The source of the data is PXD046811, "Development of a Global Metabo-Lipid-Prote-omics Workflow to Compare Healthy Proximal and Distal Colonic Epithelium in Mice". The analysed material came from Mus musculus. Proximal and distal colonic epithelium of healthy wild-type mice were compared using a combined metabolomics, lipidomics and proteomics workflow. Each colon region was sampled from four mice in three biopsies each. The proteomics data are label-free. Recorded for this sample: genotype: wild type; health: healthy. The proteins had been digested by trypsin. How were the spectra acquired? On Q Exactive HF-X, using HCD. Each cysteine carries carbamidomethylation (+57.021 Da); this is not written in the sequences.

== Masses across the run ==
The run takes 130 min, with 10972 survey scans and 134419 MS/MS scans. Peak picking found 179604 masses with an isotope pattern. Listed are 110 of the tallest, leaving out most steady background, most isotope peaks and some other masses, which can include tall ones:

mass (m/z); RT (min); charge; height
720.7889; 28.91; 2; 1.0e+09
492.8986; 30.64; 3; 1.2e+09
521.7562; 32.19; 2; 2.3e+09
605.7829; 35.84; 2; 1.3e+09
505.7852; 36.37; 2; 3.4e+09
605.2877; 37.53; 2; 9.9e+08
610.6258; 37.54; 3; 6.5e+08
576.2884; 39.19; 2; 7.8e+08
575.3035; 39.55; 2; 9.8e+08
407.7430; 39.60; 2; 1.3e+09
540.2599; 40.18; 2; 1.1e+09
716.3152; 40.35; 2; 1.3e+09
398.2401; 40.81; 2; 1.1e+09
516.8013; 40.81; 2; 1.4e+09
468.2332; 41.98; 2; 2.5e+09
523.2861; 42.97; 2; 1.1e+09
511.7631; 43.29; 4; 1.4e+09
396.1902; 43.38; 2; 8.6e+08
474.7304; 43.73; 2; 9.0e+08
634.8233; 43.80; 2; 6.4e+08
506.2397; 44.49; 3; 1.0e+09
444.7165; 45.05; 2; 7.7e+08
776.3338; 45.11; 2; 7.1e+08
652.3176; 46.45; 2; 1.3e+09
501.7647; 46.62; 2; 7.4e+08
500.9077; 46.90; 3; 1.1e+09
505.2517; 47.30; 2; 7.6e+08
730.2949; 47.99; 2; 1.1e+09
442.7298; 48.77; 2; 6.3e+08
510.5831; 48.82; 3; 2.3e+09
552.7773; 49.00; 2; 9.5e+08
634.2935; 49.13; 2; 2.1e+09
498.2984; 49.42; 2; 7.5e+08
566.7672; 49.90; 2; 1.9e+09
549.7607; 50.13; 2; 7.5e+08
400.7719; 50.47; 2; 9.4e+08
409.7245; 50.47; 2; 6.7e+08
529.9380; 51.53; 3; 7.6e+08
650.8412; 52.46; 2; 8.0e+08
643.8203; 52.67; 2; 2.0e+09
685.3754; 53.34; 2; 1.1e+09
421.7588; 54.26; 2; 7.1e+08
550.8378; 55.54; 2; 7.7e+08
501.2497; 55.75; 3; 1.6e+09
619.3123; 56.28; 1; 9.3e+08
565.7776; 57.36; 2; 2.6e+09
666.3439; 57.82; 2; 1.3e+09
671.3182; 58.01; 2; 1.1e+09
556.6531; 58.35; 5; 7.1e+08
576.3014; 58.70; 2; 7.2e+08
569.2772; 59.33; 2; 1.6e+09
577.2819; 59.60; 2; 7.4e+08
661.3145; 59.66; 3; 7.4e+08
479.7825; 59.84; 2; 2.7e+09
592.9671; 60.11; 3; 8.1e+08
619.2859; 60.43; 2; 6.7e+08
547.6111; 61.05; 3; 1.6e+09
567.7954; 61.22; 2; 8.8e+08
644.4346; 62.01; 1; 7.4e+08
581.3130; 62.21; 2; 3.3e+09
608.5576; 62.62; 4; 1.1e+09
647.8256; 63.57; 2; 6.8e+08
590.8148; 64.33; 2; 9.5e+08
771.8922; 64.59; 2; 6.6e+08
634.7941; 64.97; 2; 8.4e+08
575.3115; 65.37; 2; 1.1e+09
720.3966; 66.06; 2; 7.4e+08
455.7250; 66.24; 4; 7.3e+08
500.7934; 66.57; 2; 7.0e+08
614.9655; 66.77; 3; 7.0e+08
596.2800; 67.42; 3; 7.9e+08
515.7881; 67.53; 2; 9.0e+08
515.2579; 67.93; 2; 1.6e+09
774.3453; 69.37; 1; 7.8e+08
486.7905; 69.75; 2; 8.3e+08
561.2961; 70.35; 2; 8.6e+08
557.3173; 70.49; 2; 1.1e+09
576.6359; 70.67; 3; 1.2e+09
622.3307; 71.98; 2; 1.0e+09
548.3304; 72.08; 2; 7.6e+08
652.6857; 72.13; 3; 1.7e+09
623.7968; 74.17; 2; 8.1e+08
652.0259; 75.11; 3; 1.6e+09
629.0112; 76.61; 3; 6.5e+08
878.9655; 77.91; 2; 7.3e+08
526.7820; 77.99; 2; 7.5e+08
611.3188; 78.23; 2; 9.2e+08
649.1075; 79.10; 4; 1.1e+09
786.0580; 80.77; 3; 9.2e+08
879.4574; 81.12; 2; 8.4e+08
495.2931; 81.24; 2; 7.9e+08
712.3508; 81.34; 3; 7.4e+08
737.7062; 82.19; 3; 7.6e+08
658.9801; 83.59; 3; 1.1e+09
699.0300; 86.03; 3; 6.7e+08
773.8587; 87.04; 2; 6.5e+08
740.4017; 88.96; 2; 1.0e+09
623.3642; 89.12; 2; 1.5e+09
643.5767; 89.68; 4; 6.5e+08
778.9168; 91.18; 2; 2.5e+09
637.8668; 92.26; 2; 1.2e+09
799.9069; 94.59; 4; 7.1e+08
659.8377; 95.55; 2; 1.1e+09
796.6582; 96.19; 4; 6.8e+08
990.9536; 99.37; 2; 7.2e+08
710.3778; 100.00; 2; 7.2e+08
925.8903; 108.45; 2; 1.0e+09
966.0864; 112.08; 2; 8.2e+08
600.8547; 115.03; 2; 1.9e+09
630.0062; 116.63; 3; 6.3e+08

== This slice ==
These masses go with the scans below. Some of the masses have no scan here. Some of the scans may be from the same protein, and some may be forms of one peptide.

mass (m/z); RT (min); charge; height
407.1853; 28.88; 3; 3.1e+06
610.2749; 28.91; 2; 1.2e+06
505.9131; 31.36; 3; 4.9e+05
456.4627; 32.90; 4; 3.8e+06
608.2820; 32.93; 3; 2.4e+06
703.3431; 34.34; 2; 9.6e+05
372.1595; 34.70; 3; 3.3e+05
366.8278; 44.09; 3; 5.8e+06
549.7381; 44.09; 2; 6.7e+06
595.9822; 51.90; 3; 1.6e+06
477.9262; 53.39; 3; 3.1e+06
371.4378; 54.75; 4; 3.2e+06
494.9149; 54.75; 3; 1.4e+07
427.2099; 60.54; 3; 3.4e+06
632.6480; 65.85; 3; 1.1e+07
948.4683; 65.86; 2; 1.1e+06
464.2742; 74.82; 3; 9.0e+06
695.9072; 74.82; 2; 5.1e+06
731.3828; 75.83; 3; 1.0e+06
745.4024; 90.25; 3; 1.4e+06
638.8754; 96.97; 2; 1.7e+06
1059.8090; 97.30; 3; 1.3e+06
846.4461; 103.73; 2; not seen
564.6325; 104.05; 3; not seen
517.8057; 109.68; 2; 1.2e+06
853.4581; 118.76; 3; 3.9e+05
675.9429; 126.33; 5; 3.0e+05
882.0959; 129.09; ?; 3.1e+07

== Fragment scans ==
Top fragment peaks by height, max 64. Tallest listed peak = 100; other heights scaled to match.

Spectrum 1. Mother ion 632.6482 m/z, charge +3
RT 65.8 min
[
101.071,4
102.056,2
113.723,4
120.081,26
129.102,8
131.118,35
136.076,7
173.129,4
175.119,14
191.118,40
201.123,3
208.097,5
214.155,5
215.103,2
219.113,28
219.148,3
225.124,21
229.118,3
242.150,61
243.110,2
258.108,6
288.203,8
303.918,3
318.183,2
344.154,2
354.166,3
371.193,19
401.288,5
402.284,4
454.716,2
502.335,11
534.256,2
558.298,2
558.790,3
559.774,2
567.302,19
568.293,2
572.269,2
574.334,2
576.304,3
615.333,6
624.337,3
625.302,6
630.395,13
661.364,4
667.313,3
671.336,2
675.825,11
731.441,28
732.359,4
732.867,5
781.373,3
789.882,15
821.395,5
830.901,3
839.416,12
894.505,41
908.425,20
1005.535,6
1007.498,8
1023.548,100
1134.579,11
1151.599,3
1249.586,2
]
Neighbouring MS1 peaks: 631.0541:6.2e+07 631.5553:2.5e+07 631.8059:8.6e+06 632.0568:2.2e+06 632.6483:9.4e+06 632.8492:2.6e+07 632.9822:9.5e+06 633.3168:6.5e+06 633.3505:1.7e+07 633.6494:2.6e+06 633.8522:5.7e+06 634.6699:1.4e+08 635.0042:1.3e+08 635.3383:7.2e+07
Peptide call: AFVDLTNQVSCSGDVKR
Confidence: high
Lower-ranked matches: n/a
Peak identities: 101.071 -> imm Q, 120.081 -> imm F, 175.119 -> y1, 191.118 -> a2, 219.113 -> b2, 318.183 -> b3, 402.284 -> y3, 454.716 -> y8^2+, 559.774 -> y10-17^2+, 574.334 -> y5, 625.302 -> y11^2+, 661.364 -> y6, 667.313 -> y12-17^2+, 675.825 -> y12^2+, 732.359 -> y13^2+, 732.867 -> y13^2+ iso1, 781.373 -> y14-17^2+, 789.882 -> y14^2+, 821.395 -> y7, 830.901 -> y15-17^2+, 839.416 -> y15^2+, 908.425 -> y8, 1007.498 -> y9, 1249.586 -> y11
Probably co-isolated: LQEYTQTILR, 2+, precursor 632.85. Ions: 242.150 -> b2, 288.203 -> y2, 371.193 -> b3, 401.288 -> y3, 502.335 -> y4, 534.256 -> b4, 630.395 -> y5, 731.441 -> y6, 894.505 -> y7, 1023.548 -> y8

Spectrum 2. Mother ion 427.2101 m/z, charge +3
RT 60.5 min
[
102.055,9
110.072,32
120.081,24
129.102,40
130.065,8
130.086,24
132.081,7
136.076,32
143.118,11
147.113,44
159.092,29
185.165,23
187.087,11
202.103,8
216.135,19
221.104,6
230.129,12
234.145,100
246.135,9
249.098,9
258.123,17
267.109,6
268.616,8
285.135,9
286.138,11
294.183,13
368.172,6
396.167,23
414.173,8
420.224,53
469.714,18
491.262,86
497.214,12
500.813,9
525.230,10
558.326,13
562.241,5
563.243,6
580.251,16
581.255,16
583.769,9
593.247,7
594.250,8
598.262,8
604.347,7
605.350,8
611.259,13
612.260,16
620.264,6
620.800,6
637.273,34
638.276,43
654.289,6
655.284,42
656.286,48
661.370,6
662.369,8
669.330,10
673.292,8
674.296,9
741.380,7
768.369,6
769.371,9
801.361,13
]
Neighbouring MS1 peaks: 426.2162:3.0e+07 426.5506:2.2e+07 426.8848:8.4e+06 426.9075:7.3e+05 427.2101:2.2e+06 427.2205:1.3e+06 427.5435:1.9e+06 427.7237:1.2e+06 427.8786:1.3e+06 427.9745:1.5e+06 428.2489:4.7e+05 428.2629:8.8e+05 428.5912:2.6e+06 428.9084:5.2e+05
Peptide call: LVEHFCAEFK
Confidence: high
Lower-ranked matches: n/a
Peak identities: 102.055 -> imm E, 110.072 -> imm H, 120.081 -> imm F, 129.102 -> y1-18, 130.086 -> y1-17, 147.113 -> y1, 185.165 -> a2, 294.183 -> y2, 469.714 -> y7^2+, 525.230 -> y8-18^2+, 583.769 -> y9^2+, 654.289 -> y5, 801.361 -> y6
Probably co-isolated: EFHTTGLAWSK, 3+, precursor 426.22. Ions: 234.145 -> y2, 420.224 -> y3, 491.262 -> y4, 604.347 -> y5, 661.370 -> y6, 673.292 -> b6

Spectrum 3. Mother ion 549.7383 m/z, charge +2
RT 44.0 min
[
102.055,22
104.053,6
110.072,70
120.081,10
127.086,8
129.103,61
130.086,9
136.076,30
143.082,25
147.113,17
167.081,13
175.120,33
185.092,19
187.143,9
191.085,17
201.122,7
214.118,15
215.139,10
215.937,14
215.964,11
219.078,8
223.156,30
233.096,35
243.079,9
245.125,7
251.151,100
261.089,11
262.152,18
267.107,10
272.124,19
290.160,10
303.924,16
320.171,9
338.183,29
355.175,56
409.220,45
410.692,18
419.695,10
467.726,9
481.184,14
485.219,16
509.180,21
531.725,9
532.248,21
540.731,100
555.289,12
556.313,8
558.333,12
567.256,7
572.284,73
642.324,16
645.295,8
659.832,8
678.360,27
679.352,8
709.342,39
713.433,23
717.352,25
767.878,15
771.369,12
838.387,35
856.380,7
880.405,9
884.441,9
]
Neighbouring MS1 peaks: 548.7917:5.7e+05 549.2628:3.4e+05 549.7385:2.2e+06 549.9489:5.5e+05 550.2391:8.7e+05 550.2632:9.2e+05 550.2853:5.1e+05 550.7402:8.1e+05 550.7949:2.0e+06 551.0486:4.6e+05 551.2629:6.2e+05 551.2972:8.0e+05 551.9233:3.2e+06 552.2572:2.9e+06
Peptide call: EMEHYFSR
Confidence: high
Lower-ranked matches: n/a
Peak identities: 102.055 -> a1, 104.053 -> imm M, 110.072 -> imm H, 120.081 -> imm F, 136.076 -> imm Y, 175.120 -> y1, 233.096 -> a2, 243.079 -> b2-18, 245.125 -> y2-17, 261.089 -> b2, 262.152 -> y2, 267.107 -> int. EH, 355.175 -> y5^2+, 409.220 -> y3, 410.692 -> y6-18^2+, 419.695 -> y6^2+, 485.219 -> y7^2+, 509.180 -> b4-18, 540.731 -> parent-18^2+, 572.284 -> y4, 709.342 -> y5, 838.387 -> y6

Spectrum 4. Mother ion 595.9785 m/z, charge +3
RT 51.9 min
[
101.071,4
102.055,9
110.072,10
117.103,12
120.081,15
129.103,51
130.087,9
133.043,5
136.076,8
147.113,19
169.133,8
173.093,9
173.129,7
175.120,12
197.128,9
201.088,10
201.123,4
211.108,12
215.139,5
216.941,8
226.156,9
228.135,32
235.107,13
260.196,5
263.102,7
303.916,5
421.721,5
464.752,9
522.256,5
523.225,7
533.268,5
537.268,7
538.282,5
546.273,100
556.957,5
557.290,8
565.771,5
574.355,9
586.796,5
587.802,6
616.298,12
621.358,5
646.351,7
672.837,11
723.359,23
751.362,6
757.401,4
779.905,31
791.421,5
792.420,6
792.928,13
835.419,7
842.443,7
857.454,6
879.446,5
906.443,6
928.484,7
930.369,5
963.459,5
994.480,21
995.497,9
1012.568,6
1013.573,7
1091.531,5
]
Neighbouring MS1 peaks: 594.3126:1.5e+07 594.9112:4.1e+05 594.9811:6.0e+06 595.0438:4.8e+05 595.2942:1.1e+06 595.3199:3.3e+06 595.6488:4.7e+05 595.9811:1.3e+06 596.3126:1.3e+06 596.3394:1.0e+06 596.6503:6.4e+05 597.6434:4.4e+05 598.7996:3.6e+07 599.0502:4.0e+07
Peptide call: VQITLTSHDCGGLTKR
Confidence: fairly high
Lower-ranked matches: n/a
Peak identities: 101.071 -> imm Q, 110.072 -> imm H, 133.043 -> imm C(cam), 175.120 -> y1, 211.108 -> b2-17, 228.135 -> b2, 522.256 -> y9^2+, 565.771 -> y10^2+, 616.298 -> y11^2+, 672.837 -> y12^2+, 723.359 -> y13^2+, 779.905 -> y14^2+, 791.421 -> y7, 835.419 -> y15-17^2+, 906.443 -> y8

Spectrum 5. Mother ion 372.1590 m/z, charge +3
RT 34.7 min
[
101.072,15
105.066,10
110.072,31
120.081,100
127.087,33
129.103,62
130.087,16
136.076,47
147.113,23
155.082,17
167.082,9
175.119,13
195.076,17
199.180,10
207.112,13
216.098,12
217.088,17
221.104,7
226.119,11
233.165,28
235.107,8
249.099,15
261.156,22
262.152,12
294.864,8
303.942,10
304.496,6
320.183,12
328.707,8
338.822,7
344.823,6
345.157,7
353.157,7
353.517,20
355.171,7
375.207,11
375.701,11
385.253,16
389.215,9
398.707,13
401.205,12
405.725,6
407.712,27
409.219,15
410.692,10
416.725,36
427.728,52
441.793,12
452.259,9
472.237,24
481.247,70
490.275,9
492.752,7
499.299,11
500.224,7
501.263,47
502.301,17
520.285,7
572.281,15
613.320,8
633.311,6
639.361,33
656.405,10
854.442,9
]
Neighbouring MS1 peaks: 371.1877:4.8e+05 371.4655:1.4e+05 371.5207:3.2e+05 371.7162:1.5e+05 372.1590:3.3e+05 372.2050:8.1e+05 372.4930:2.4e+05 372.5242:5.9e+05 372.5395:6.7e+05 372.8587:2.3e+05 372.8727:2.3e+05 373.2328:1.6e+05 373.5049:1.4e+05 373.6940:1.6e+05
Against scan 3, the neutral mass is about 15.99 Da heavier. The peaks in common include scan 3's y1, y2, y3, y4 and y5^2+.
Peptide call: EM(+15.99)EHYFSR
Confidence: high
Lower-ranked matches: n/a
Peak identities: 110.072 -> imm H, 120.081 -> imm F, 136.076 -> imm Y, 175.119 -> y1, 262.152 -> y2, 355.171 -> y5^2+, 409.219 -> y3, 410.692 -> y6-18^2+, 572.281 -> y4
Probably co-isolated: IFSQHLQNK, 3+, precursor 372.21. Ions: 147.113 -> y1, 261.156 -> y2, 389.215 -> y3, 502.301 -> y4, 639.361 -> y5, 854.442 -> y7

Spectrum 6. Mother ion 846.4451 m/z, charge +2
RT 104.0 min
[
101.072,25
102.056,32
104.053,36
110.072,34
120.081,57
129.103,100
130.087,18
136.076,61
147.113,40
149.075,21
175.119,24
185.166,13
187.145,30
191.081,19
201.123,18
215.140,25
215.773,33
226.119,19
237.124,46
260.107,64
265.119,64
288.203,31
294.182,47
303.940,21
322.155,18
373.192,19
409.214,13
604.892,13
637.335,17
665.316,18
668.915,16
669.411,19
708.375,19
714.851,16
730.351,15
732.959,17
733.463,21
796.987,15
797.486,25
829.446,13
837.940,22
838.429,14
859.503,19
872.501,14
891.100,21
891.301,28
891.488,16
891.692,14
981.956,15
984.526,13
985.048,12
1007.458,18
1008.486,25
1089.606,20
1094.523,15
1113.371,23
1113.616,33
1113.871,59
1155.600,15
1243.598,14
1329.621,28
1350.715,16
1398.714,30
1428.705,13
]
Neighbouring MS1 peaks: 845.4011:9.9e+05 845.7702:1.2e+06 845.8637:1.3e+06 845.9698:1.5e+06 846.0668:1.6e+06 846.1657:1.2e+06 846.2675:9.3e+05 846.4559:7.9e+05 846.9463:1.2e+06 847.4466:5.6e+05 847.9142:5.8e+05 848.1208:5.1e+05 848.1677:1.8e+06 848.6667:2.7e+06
Peptide call: RFITLIDNFYDFK
Confidence: fairly high
Lower-ranked matches: n/a
Peak identities: 120.081 -> imm F, 129.103 -> y1-18, 130.087 -> y1-17, 136.076 -> imm Y, 147.113 -> y1, 294.182 -> y2, 409.214 -> y3, 837.940 -> parent-17^2+, 859.503 -> b7, 1398.714 -> b11

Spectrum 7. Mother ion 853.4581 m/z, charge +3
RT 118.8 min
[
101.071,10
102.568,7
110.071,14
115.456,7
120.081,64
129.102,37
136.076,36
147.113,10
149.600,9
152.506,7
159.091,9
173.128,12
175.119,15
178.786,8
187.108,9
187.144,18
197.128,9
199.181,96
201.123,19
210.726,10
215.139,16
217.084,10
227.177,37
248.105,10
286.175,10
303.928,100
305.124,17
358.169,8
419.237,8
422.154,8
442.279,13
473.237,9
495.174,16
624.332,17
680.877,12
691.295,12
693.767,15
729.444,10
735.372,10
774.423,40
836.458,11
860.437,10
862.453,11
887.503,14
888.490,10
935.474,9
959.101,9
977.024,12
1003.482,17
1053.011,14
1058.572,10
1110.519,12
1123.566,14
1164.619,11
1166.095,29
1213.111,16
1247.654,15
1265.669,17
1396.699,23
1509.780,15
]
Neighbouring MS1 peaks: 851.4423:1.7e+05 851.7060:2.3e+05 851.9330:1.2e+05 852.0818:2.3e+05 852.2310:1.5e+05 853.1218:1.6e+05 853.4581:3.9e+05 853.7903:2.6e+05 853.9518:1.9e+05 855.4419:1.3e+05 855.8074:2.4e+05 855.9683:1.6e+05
Peptide call: IISEYDITLIMTYIEENKLQK with an M+1 precursor
Confidence: fairly high
Lower-ranked matches: n/a
Peak identities: 101.071 -> imm Q, 129.102 -> y1-18, 136.076 -> imm Y, 147.113 -> y1, 199.181 -> a2, 227.177 -> b2, 495.174 -> int. SEYD, 624.332 -> y10-18^2+, 862.453 -> y14^2+, 888.490 -> y7, 935.474 -> b8, 1164.619 -> y9, 1166.095 -> y19^2+, 1247.654 -> y10-18, 1265.669 -> y10, 1396.699 -> y11, 1509.780 -> y12

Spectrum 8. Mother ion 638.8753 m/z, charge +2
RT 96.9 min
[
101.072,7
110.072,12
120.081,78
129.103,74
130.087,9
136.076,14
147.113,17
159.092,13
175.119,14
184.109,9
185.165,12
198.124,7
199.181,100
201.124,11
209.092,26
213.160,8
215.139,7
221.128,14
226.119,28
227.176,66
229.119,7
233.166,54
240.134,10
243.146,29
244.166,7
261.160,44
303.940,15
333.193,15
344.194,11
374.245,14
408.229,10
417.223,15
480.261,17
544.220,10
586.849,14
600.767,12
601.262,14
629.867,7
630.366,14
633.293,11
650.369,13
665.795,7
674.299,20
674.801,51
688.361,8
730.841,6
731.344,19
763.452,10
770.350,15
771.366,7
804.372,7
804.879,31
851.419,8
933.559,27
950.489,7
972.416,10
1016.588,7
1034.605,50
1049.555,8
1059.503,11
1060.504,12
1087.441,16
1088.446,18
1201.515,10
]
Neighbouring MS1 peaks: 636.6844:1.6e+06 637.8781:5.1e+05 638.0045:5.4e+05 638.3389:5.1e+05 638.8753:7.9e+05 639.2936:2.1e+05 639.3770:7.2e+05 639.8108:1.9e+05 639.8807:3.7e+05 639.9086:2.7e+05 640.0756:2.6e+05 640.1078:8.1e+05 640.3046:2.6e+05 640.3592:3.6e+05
Peptide call: NKTGLLGIFWK
Confidence: high
Lower-ranked matches: n/a
Peak identities: 120.081 -> imm F, 129.103 -> y1-18, 130.087 -> y1-17, 147.113 -> y1, 159.092 -> imm W, 226.119 -> b2-17, 243.146 -> b2, 333.193 -> y2, 344.194 -> b3, 480.261 -> y3, 629.867 -> parent-18^2+, 630.366 -> parent-17^2+, 650.369 -> y5, 763.452 -> y6, 933.559 -> y8, 1016.588 -> y9-18, 1034.605 -> y9

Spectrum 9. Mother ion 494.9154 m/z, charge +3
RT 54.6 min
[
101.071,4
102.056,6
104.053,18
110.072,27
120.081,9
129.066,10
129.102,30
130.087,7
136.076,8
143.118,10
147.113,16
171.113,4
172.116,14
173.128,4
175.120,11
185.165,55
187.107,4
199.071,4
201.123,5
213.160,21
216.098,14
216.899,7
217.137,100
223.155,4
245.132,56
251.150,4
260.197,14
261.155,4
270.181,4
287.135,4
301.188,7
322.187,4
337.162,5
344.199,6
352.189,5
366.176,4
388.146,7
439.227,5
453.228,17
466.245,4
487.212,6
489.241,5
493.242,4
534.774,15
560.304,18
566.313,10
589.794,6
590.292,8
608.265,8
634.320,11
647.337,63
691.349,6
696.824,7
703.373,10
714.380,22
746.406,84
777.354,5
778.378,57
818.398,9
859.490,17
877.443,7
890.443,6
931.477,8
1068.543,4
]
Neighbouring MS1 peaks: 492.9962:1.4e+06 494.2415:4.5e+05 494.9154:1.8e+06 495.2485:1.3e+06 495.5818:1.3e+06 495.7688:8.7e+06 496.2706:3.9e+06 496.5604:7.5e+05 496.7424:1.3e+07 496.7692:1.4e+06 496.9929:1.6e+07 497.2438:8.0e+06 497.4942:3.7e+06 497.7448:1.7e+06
Peptide call: TNAQHLDHIMFR
Confidence: high
Lower-ranked matches: n/a
Peak identities: 101.071 -> imm Q, 104.053 -> imm M, 110.072 -> imm H, 120.081 -> imm F, 175.120 -> y1, 199.071 -> b2-17, 216.098 -> b2, 287.135 -> b3, 322.187 -> y2, 337.162 -> int. AQH, 352.189 -> y5^2+, 366.176 -> int. HLD, 453.228 -> y3, 466.245 -> y7^2+, 489.241 -> parent-17^3+, 534.774 -> y8^2+, 566.313 -> y4, 589.794 -> y9-18^2+, 590.292 -> y9-17^2+, 634.320 -> y10^2+, 691.349 -> y11^2+, 703.373 -> y5, 818.398 -> y6, 931.477 -> y7, 1068.543 -> y8
Probably co-isolated: MLVSGAGDIK, 2+, precursor 495.77. Ions: 147.113 -> y1, 245.132 -> b2, 260.197 -> y2, 344.199 -> b3, 560.304 -> y6, 647.337 -> y7, 746.406 -> y8, 859.490 -> y9

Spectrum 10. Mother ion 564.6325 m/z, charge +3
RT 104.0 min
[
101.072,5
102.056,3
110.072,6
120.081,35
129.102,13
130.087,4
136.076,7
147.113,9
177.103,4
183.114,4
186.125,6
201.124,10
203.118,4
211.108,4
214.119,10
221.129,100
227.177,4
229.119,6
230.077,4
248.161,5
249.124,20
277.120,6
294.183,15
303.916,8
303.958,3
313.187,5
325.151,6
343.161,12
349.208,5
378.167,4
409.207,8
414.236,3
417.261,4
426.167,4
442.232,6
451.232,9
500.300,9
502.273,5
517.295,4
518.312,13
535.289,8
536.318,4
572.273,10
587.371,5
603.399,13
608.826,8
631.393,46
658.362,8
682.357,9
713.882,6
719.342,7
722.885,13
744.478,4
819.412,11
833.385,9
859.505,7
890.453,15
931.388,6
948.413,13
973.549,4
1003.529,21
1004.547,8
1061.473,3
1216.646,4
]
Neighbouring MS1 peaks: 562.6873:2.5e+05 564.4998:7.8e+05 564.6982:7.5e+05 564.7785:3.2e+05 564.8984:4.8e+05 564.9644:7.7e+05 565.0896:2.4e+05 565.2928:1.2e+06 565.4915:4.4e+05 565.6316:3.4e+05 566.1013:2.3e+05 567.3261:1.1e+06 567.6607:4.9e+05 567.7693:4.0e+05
The same neutral mass as scan 6, at another charge and at about the same time. Recurring here: scan 6's b7, y1, y2 and y3.
Peptide call: RFITLIDNFYDFK
Confidence: high
Lower-ranked matches: n/a
Peak identities: 120.081 -> imm F, 129.102 -> y1-18, 130.087 -> y1-17, 136.076 -> imm Y, 147.113 -> y1, 294.183 -> y2, 343.161 -> int. IDN, 409.207 -> y3, 417.261 -> b3, 426.167 -> int. FYD, 500.300 -> b4-18, 518.312 -> b4, 572.273 -> y4, 603.399 -> a5, 631.393 -> b5, 719.342 -> y5, 744.478 -> b6, 833.385 -> y6, 859.505 -> b7, 931.388 -> y7-17, 948.413 -> y7, 973.549 -> b8

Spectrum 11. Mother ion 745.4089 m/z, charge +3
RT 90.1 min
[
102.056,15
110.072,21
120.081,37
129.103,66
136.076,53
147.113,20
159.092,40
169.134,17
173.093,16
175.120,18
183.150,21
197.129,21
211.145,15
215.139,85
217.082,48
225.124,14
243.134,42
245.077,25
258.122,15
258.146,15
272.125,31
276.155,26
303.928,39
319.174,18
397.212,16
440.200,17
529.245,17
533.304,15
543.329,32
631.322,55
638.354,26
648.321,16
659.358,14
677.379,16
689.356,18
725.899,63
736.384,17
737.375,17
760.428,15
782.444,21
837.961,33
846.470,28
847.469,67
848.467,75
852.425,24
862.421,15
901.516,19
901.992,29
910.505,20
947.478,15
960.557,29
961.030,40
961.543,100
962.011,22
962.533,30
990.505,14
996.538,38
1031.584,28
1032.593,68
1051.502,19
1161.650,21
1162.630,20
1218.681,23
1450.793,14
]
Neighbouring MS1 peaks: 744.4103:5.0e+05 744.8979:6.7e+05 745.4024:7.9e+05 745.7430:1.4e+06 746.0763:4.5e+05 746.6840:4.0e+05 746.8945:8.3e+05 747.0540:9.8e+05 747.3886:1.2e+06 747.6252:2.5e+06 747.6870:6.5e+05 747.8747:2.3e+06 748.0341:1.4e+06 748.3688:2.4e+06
Peptide call: ELATQQLPHLLKDVGSLDEK
Confidence: high
Lower-ranked matches: n/a
Peak identities: 102.056 -> a1, 110.072 -> imm H, 129.103 -> y1-18, 147.113 -> y1, 215.139 -> a2, 225.124 -> b2-18, 243.134 -> b2, 258.146 -> y2-18, 276.155 -> y2, 397.212 -> b4-18, 648.321 -> y6, 677.379 -> y12^2+, 725.899 -> y13^2+, 782.444 -> y14^2+, 837.961 -> y15-17^2+, 846.470 -> y15^2+, 862.421 -> y8, 901.992 -> y16-17^2+, 910.505 -> y16^2+, 961.030 -> y17^2+, 990.505 -> y9, 996.538 -> y18^2+, 1450.793 -> y13
Probably co-isolated: EAAWAISNLTISGR, 2+, precursor 744.89. Ions: 175.120 -> y1, 272.125 -> b3, 319.174 -> y3, 529.245 -> b5, 533.304 -> y5, 760.428 -> y7, 847.469 -> y8, 1031.584 -> y10

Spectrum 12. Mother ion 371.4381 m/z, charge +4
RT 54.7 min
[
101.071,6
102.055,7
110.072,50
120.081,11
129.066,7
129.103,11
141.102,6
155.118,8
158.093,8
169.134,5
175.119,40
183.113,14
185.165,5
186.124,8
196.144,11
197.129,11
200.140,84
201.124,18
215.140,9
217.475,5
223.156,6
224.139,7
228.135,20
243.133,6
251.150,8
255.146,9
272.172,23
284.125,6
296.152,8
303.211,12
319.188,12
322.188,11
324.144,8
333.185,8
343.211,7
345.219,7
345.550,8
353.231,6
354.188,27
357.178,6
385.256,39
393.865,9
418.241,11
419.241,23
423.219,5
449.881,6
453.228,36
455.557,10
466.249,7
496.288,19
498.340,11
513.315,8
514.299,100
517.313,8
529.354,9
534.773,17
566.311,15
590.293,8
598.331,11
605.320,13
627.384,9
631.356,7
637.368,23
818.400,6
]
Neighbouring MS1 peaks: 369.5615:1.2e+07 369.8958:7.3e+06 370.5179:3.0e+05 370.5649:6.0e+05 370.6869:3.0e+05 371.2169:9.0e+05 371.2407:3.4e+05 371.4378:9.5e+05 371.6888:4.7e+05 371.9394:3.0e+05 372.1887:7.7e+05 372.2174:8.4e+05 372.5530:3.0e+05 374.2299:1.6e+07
The same neutral mass as scan 9, at another charge and at about the same time. The peaks in common include scan 9's y1, y2, y3, y4, y6, y7^2+ and y8^2+.
Peptide call: TNAQHLDHIMFR
Confidence: high
Lower-ranked matches: n/a
Peak identities: 101.071 -> imm Q, 110.072 -> imm H, 120.081 -> imm F, 158.093 -> y1-17, 175.119 -> y1, 322.188 -> y2, 423.219 -> y10^3+, 453.228 -> y3, 466.249 -> y7^2+, 534.773 -> y8^2+, 566.311 -> y4, 590.293 -> y9-17^2+, 818.400 -> y6

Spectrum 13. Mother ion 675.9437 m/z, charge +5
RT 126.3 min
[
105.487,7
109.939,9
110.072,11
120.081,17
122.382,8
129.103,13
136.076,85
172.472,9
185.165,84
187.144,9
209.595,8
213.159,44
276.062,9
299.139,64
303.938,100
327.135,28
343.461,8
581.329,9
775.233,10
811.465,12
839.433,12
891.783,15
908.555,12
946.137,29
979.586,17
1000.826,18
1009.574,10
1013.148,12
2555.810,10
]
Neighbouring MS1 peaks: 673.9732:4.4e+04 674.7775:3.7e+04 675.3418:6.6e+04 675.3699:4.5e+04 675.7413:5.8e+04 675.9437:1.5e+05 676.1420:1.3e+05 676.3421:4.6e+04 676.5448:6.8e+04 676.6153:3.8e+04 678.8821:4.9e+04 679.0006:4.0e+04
Peptide call: IVYYYCDADGHFHLIDGDKIATLISSFLK with an M+1 precursor
Confidence: fairly high
Lower-ranked matches: n/a
Peak identities: 110.072 -> imm H, 120.081 -> imm F, 129.103 -> y1-18, 136.076 -> imm Y, 185.165 -> a2, 213.159 -> b2, 299.139 -> int. YY-28, 327.135 -> int. YY, 581.329 -> y5, 891.783 -> y24^3+, 908.555 -> y8, 946.137 -> y25^3+, 979.586 -> y9, 1009.574 -> y18^2+

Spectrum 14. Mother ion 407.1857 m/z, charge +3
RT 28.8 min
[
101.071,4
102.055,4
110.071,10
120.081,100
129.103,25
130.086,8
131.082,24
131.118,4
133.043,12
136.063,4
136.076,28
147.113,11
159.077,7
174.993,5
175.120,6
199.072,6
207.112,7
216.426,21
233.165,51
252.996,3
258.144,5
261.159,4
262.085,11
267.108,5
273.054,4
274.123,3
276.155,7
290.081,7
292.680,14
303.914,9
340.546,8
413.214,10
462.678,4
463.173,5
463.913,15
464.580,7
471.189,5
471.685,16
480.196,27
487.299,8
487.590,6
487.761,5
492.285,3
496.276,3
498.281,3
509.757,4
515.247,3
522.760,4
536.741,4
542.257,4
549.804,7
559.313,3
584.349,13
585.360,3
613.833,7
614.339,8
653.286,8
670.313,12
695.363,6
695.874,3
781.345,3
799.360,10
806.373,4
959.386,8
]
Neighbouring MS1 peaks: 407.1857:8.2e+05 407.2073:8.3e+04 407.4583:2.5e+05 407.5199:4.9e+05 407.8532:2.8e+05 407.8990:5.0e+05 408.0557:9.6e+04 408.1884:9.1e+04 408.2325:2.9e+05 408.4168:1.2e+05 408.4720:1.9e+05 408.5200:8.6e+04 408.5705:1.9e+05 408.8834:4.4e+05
Peptide call: FICEQEHEK
Confidence: high
Lower-ranked matches: n/a
Peak identities: 101.071 -> imm Q, 102.055 -> imm E, 110.071 -> imm H, 120.081 -> imm F, 129.103 -> y1-18, 130.086 -> y1-17, 133.043 -> imm C(cam), 147.113 -> y1, 207.112 -> y3^2+, 233.165 -> a2, 258.144 -> y2-18, 261.159 -> b2, 262.085 -> int. CE-28, 267.108 -> int. EH, 274.123 -> int. IC, 276.155 -> y2, 290.081 -> int. CE, 413.214 -> y3, 471.189 -> y7-18^2+, 471.685 -> y7-17^2+, 480.196 -> y7^2+, 536.741 -> y8^2+, 542.257 -> y4, 653.286 -> y5-17, 670.313 -> y5, 781.345 -> y6-18, 799.360 -> y6, 959.386 -> y7

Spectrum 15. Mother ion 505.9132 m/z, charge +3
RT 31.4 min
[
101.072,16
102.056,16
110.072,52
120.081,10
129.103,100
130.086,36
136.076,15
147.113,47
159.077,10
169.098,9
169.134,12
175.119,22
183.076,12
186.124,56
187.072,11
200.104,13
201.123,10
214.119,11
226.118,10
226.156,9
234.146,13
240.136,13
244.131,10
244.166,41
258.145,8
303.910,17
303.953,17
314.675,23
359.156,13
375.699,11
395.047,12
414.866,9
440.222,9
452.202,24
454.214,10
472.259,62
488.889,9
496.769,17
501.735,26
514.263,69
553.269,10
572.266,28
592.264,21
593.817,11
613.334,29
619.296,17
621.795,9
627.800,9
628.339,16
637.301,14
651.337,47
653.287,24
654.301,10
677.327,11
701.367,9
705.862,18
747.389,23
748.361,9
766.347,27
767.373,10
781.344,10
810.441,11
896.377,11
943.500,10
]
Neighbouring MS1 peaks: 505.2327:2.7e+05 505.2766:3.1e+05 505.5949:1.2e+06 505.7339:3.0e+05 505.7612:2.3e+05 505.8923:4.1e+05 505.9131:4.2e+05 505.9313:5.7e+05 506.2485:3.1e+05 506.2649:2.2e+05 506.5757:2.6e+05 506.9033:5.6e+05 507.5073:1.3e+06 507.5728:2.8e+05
Peptide call: RELDVHESCGVSK
Confidence: high
Lower-ranked matches: n/a
Peak identities: 102.056 -> imm E, 110.072 -> imm H, 129.103 -> y1-18, 130.086 -> y1-17, 147.113 -> y1, 226.118 -> int. GVS-18, 234.146 -> y2, 244.131 -> int. GVS, 375.699 -> b6^2+, 440.222 -> b7^2+, 452.202 -> y8^2+, 501.735 -> y9^2+, 514.263 -> b4, 592.264 -> b10^2+, 613.334 -> b5, 619.296 -> y6-18, 637.301 -> y6, 766.347 -> y7

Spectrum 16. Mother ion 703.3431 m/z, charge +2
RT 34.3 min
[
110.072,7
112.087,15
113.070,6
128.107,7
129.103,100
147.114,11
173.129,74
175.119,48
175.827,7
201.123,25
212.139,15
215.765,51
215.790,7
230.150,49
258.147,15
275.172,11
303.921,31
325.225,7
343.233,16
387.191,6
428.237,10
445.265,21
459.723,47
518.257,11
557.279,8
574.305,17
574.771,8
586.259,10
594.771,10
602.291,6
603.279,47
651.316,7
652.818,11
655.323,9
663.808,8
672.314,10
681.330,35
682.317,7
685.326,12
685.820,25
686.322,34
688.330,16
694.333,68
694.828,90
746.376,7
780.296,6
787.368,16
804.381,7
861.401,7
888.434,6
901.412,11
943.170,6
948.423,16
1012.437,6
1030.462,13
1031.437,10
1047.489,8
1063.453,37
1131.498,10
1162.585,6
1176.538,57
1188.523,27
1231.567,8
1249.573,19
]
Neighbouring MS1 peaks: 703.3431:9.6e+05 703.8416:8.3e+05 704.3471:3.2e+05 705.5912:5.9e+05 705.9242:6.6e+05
Peptide call: TKIDSDLDNEQK
Confidence: high
Lower-ranked matches: n/a
Peak identities: 129.103 -> y1-18, 147.114 -> y1, 212.139 -> b2-18, 230.150 -> b2, 258.147 -> y2-17, 275.172 -> y2, 325.225 -> b3-18, 343.233 -> b3, 387.191 -> y3-17, 518.257 -> y4, 652.818 -> y11^2+, 694.333 -> parent-18^2+, 694.828 -> parent-17^2+, 746.376 -> y6, 861.401 -> y7, 888.434 -> b8, 948.423 -> y8, 1063.453 -> y9, 1131.498 -> b10, 1176.538 -> y10

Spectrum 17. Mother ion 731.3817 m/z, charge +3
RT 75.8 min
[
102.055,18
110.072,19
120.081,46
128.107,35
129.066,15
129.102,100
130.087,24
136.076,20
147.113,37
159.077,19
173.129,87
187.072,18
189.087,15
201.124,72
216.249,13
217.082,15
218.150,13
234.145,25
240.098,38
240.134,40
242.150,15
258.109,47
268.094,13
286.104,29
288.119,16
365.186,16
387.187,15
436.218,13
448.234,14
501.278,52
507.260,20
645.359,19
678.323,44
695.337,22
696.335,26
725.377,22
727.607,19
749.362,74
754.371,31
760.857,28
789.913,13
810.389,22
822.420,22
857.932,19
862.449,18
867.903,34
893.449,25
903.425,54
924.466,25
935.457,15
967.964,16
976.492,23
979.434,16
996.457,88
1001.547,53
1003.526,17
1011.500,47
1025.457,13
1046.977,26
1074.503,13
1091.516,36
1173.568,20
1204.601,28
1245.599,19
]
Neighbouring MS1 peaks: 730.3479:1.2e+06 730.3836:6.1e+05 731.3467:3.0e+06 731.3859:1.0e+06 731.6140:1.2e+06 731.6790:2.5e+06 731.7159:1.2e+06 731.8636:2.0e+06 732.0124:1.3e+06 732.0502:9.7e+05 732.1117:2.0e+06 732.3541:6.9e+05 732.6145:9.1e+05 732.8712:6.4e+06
Peptide call: EKENLSYDLVPMKN(+0.98)GGVGIK
Confidence: medium
Lower-ranked matches: n/a
Peak identities: 102.055 -> a1, 129.102 -> y1-18, 130.087 -> y1-17, 136.076 -> imm Y, 147.113 -> y1, 240.134 -> b2-18, 387.187 -> b3, 501.278 -> y10^2+, 645.359 -> y7, 725.377 -> parent-18^3+, 789.913 -> y15^2+, 979.434 -> b8, 1001.547 -> y10, 1074.503 -> b9-18, 1173.568 -> b10-18

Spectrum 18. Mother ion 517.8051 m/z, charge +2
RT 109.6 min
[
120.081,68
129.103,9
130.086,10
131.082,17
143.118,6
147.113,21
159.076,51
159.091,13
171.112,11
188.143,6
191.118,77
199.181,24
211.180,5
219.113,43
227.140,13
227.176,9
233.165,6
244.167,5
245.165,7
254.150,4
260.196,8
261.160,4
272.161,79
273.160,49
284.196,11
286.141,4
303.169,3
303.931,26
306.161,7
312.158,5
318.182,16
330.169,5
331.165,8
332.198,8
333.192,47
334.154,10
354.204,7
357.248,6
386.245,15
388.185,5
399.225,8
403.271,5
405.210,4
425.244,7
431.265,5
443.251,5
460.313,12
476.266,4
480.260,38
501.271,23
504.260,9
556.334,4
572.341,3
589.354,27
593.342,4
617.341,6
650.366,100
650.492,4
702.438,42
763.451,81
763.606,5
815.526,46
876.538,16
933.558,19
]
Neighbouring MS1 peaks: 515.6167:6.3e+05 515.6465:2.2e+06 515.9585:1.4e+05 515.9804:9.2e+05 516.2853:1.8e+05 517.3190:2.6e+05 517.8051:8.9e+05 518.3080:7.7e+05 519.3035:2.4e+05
Relative to scan 8, the neutral mass is about 242.14 Da lighter. Recurring here: that scan's y1, y2, y3, y5, y6 and y8.
Peptide call: TGLLGIFWK
Confidence: high
Lower-ranked matches: n/a
Peak identities: 120.081 -> imm F, 129.103 -> y1-18, 130.086 -> y1-17, 131.082 -> a2, 143.118 -> int. GL-28, 147.113 -> y1, 159.076 -> b2, 159.091 -> imm W, 171.112 -> int. GL, 199.181 -> int. LL-28, 227.176 -> int. LL, 233.165 -> int. IF-28, 244.167 -> a3, 254.150 -> b3-18, 261.160 -> int. IF, 272.161 -> b3, 284.196 -> int. GLL, 306.161 -> int. FW-28, 318.182 -> int. GIF, 333.192 -> y2, 334.154 -> int. FW, 431.265 -> int. LGIF, 480.260 -> y3, 504.260 -> int. GIFW, 593.342 -> y4, 650.366 -> y5, 763.451 -> y6, 876.538 -> y7, 933.558 -> y8

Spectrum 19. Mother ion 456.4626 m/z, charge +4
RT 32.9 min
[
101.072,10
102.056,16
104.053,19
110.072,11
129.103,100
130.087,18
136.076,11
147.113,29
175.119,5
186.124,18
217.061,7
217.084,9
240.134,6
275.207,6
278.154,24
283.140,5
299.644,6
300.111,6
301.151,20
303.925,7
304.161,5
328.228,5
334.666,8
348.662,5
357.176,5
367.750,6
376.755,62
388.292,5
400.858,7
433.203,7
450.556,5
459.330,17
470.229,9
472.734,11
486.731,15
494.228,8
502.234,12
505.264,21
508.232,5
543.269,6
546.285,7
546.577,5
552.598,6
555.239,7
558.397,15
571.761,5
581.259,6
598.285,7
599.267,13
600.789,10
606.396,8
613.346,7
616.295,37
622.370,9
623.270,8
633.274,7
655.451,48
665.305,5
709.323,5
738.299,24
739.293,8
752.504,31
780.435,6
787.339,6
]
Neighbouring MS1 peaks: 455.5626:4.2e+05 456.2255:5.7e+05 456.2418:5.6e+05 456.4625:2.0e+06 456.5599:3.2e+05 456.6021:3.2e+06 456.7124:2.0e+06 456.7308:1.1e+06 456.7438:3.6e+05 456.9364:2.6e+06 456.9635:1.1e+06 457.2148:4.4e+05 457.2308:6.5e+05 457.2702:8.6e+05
Peptide call: GKDEKYNHIDESEMK
Confidence: high
Lower-ranked matches: n/a
Peak identities: 102.056 -> imm E, 104.053 -> imm M, 110.072 -> imm H, 129.103 -> y1-18, 130.087 -> y1-17, 136.076 -> imm Y, 147.113 -> y1, 186.124 -> b2, 278.154 -> y2, 283.140 -> b3-18, 301.151 -> b3, 400.858 -> b10^3+, 486.731 -> b8^2+, 494.228 -> y4, 508.232 -> y12^3+, 543.269 -> b9^2+, 546.577 -> y13^3+, 600.789 -> b10^2+, 623.270 -> y5, 633.274 -> y10^2+, 665.305 -> b11^2+, 738.299 -> y6
Probably co-isolated: KEETQPPVALKK, 3+, precursor 456.60. Ions: 275.207 -> y2, 388.292 -> y3, 459.330 -> y4, 558.397 -> y5, 616.295 -> b5, 655.451 -> y6, 752.504 -> y7

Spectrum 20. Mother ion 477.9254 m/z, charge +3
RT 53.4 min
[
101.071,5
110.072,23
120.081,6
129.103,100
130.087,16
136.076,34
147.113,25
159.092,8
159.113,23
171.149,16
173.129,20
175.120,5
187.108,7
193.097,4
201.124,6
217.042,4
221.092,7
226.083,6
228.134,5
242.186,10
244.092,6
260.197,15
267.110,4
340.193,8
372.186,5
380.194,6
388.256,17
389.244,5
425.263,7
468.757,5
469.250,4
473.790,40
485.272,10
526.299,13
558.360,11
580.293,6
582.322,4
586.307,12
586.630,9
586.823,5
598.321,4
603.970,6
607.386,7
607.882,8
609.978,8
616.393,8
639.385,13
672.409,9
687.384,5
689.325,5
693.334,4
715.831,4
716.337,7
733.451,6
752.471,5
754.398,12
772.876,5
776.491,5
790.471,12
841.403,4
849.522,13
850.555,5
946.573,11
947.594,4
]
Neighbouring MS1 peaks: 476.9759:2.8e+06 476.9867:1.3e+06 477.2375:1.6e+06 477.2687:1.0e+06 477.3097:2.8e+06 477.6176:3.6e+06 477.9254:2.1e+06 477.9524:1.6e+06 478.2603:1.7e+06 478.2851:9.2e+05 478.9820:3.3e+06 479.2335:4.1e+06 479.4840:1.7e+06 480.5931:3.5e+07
Peptide call: SVKVDCANGIGALK
Confidence: high
Lower-ranked matches: n/a
Peak identities: 129.103 -> y1-18, 130.087 -> y1-17, 147.113 -> y1, 159.113 -> a2, 187.108 -> b2, 260.197 -> y2, 388.256 -> y4, 558.360 -> y6, 672.409 -> y7, 689.325 -> b6
Probably co-isolated: LKQDPPIIHELK, 3+, precursor 477.62. Ions: 242.186 -> b2, 485.272 -> b4, 526.299 -> y4, 582.322 -> b5, 639.385 -> y5, 752.471 -> y6, 849.522 -> y7, 946.573 -> y8

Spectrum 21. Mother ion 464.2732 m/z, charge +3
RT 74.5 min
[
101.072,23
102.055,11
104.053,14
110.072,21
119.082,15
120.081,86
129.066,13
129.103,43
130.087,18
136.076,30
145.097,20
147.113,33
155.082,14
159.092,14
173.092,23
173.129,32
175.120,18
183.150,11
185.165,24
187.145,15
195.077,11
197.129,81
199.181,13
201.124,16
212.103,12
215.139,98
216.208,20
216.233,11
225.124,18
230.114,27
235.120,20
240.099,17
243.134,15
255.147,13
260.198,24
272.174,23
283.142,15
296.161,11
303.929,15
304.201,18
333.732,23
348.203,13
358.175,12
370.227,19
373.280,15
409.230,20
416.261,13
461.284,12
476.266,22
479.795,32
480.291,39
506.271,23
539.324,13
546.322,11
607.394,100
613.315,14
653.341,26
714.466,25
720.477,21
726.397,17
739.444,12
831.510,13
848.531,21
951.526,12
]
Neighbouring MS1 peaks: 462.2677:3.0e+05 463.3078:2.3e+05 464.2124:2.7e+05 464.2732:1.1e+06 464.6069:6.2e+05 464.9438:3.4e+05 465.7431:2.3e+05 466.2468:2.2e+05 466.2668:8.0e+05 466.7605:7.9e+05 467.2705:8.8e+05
Compared with scan 11, this peptide measures about 843.41 Da lighter. Shared peaks include that scan's b2 and y1. Moved by the same mass, divided by the ion's charge: scan 11's y13 to 607.394 (y5 here), y13^2+ to 304.201 (y5^2+ here), y17^2+ to 539.324 (y9^2+ here).
Peptide call: ELATQQLPHLLK
Confidence: high
Lower-ranked matches: n/a
Peak identities: 101.072 -> imm Q, 102.055 -> a1, 110.072 -> imm H, 129.103 -> y1-18, 130.087 -> y1-17, 147.113 -> y1, 187.145 -> y3^2+, 215.139 -> a2, 225.124 -> b2-18, 243.134 -> b2, 260.198 -> y2, 296.161 -> b3-18, 304.201 -> y5^2+, 348.203 -> int. LPH, 358.175 -> int. TQQ, 373.280 -> y3, 416.261 -> y7-17^2+, 461.284 -> int. LPHL, 476.266 -> int. QLPH, 480.291 -> y8-17^2+, 539.324 -> y9^2+, 607.394 -> y5, 720.477 -> y6, 831.510 -> y7-17, 848.531 -> y7

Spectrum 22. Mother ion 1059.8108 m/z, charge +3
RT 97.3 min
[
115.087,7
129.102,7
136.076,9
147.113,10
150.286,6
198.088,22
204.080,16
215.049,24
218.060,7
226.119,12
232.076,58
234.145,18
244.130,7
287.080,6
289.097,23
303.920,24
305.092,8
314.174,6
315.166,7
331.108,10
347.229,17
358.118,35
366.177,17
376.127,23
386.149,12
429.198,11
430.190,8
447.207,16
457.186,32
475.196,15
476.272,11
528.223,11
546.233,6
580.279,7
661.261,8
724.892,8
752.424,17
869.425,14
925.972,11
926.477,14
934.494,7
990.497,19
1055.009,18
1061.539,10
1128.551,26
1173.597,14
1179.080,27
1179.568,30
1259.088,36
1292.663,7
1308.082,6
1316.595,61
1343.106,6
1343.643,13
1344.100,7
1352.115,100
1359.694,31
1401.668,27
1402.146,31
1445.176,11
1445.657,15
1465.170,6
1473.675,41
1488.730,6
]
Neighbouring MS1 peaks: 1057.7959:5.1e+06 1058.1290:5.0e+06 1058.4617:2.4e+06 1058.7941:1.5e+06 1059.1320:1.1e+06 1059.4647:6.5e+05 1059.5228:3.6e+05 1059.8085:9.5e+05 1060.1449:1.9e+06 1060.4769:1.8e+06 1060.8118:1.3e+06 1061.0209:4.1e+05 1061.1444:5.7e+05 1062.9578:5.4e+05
Peptide call: ACGSVADCTFEELCERPLGASDYLELSK
Confidence: high
Lower-ranked matches: n/a
Peak identities: 129.102 -> y1-18, 136.076 -> imm Y, 147.113 -> y1, 204.080 -> a2, 218.060 -> int. CG, 226.119 -> int. GSV-18, 232.076 -> b2, 234.145 -> y2, 244.130 -> int. GSV, 287.080 -> int. CGS-18, 289.097 -> b3, 305.092 -> int. CGS, 315.166 -> int. GSVA, 347.229 -> y3, 358.118 -> b4-18, 376.127 -> b4, 457.186 -> b5-18, 475.196 -> b5, 476.272 -> y4, 528.223 -> b6-18, 546.233 -> b6, 661.261 -> b7, 724.892 -> y13^2+, 752.424 -> y6, 869.425 -> y15^2+, 925.972 -> y16^2+, 926.477 -> y16^2+ iso1, 990.497 -> y17^2+, 1055.009 -> y18^2+, 1128.551 -> y19^2+, 1179.080 -> y20^2+, 1259.088 -> y21^2+, 1292.663 -> y12, 1308.082 -> y22-17^2+, 1316.595 -> y22^2+, 1343.106 -> y23-18^2+, 1352.115 -> y23^2+, 1401.668 -> y24^2+, 1445.176 -> y25^2+, 1465.170 -> y26-17^2+, 1473.675 -> y26^2+

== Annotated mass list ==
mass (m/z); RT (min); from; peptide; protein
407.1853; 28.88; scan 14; FICEQEHEK; Hsph1
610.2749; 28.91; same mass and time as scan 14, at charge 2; FICEQEHEK; Hsph1
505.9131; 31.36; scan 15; RELDVHESCGVSK; Spint2
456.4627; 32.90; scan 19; GKDEKYNHIDESEMK; Hsph1
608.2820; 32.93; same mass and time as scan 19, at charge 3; GKDEKYNHIDESEMK; Hsph1
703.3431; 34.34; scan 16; TKIDSDLDNEQK; Tgtp1
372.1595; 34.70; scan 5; EM(+15.99)EHYFSR; Pgm3
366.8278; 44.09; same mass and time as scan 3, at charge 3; EMEHYFSR; Pgm3
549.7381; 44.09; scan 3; EMEHYFSR; Pgm3
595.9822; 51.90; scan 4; VQITLTSHDCGGLTKR; Pcbd2
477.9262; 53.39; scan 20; SVKVDCANGIGALK; Pgm3
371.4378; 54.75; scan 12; TNAQHLDHIMFR; Pgm3
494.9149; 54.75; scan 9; TNAQHLDHIMFR; Pgm3
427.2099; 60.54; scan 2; LVEHFCAEFK; Hsph1
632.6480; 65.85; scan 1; AFVDLTNQVSCSGDVKR; Pgm3
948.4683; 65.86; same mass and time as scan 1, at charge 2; AFVDLTNQVSCSGDVKR; Pgm3
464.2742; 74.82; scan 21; ELATQQLPHLLK; S100a13
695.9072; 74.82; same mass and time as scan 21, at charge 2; ELATQQLPHLLK; S100a13
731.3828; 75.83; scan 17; EKENLSYDLVPMKN(+0.98)GGVGIK (uncertain); Hsph1, if the peptide is right
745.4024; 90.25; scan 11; ELATQQLPHLLKDVGSLDEK; S100a13
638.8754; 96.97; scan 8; NKTGLLGIFWK; Tmem167a
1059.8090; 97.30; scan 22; ACGSVADCTFEELCERPLGASDYLELSK; Afg1l
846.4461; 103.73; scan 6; RFITLIDNFYDFK; Afg1l
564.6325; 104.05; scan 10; RFITLIDNFYDFK; Afg1l
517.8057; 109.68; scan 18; TGLLGIFWK; Tmem167a
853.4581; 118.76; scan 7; IISEYDITLIMTYIEENKLQK with an M+1 precursor; Tgtp1
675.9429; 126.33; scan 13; IVYYYCDADGHFHLIDGDKIATLISSFLK with an M+1 precursor; Pgm3
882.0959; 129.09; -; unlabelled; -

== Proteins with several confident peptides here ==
- Scans 1, 3, 5, 9, 12, 13 and 20: 5 peptides of Phosphoacetylglucosamine mutase (Pgm3, Q9CYR6). These scans cover residues 30-41, 190-220, 223-230 and 282-310 of its 542 residues.
- Scans 2, 14 and 19: 3 peptides of Heat shock protein 105 kDa (Hsph1, Q61699). These scans cover residues 240-249, 657-665 and 736-750 of its 858 residues. Scan 17 may belong here too.
- Scans 6, 10 and 22: 2 peptides of AFG1-like ATPase (Afg1l, Q3V384). These scans cover residues 339-366 and 389-401 of its 480 residues.
- Scans 7 and 16: 2 peptides of T-cell-specific guanine nucleotide triphosphate-binding protein 1 (Tgtp1, Q62293). These scans cover residues 20-40 and 170-181 of its 415 residues.
- Scans 8 and 18: 2 peptides of Protein kish-A (Tmem167a, Q9CR64). These scans cover residues 35-45 of its 72 residues.
- Scans 11 and 21: 2 peptides of Protein S100-A13 (S100a13, P97352). These scans cover residues 40-59 of its 98 residues.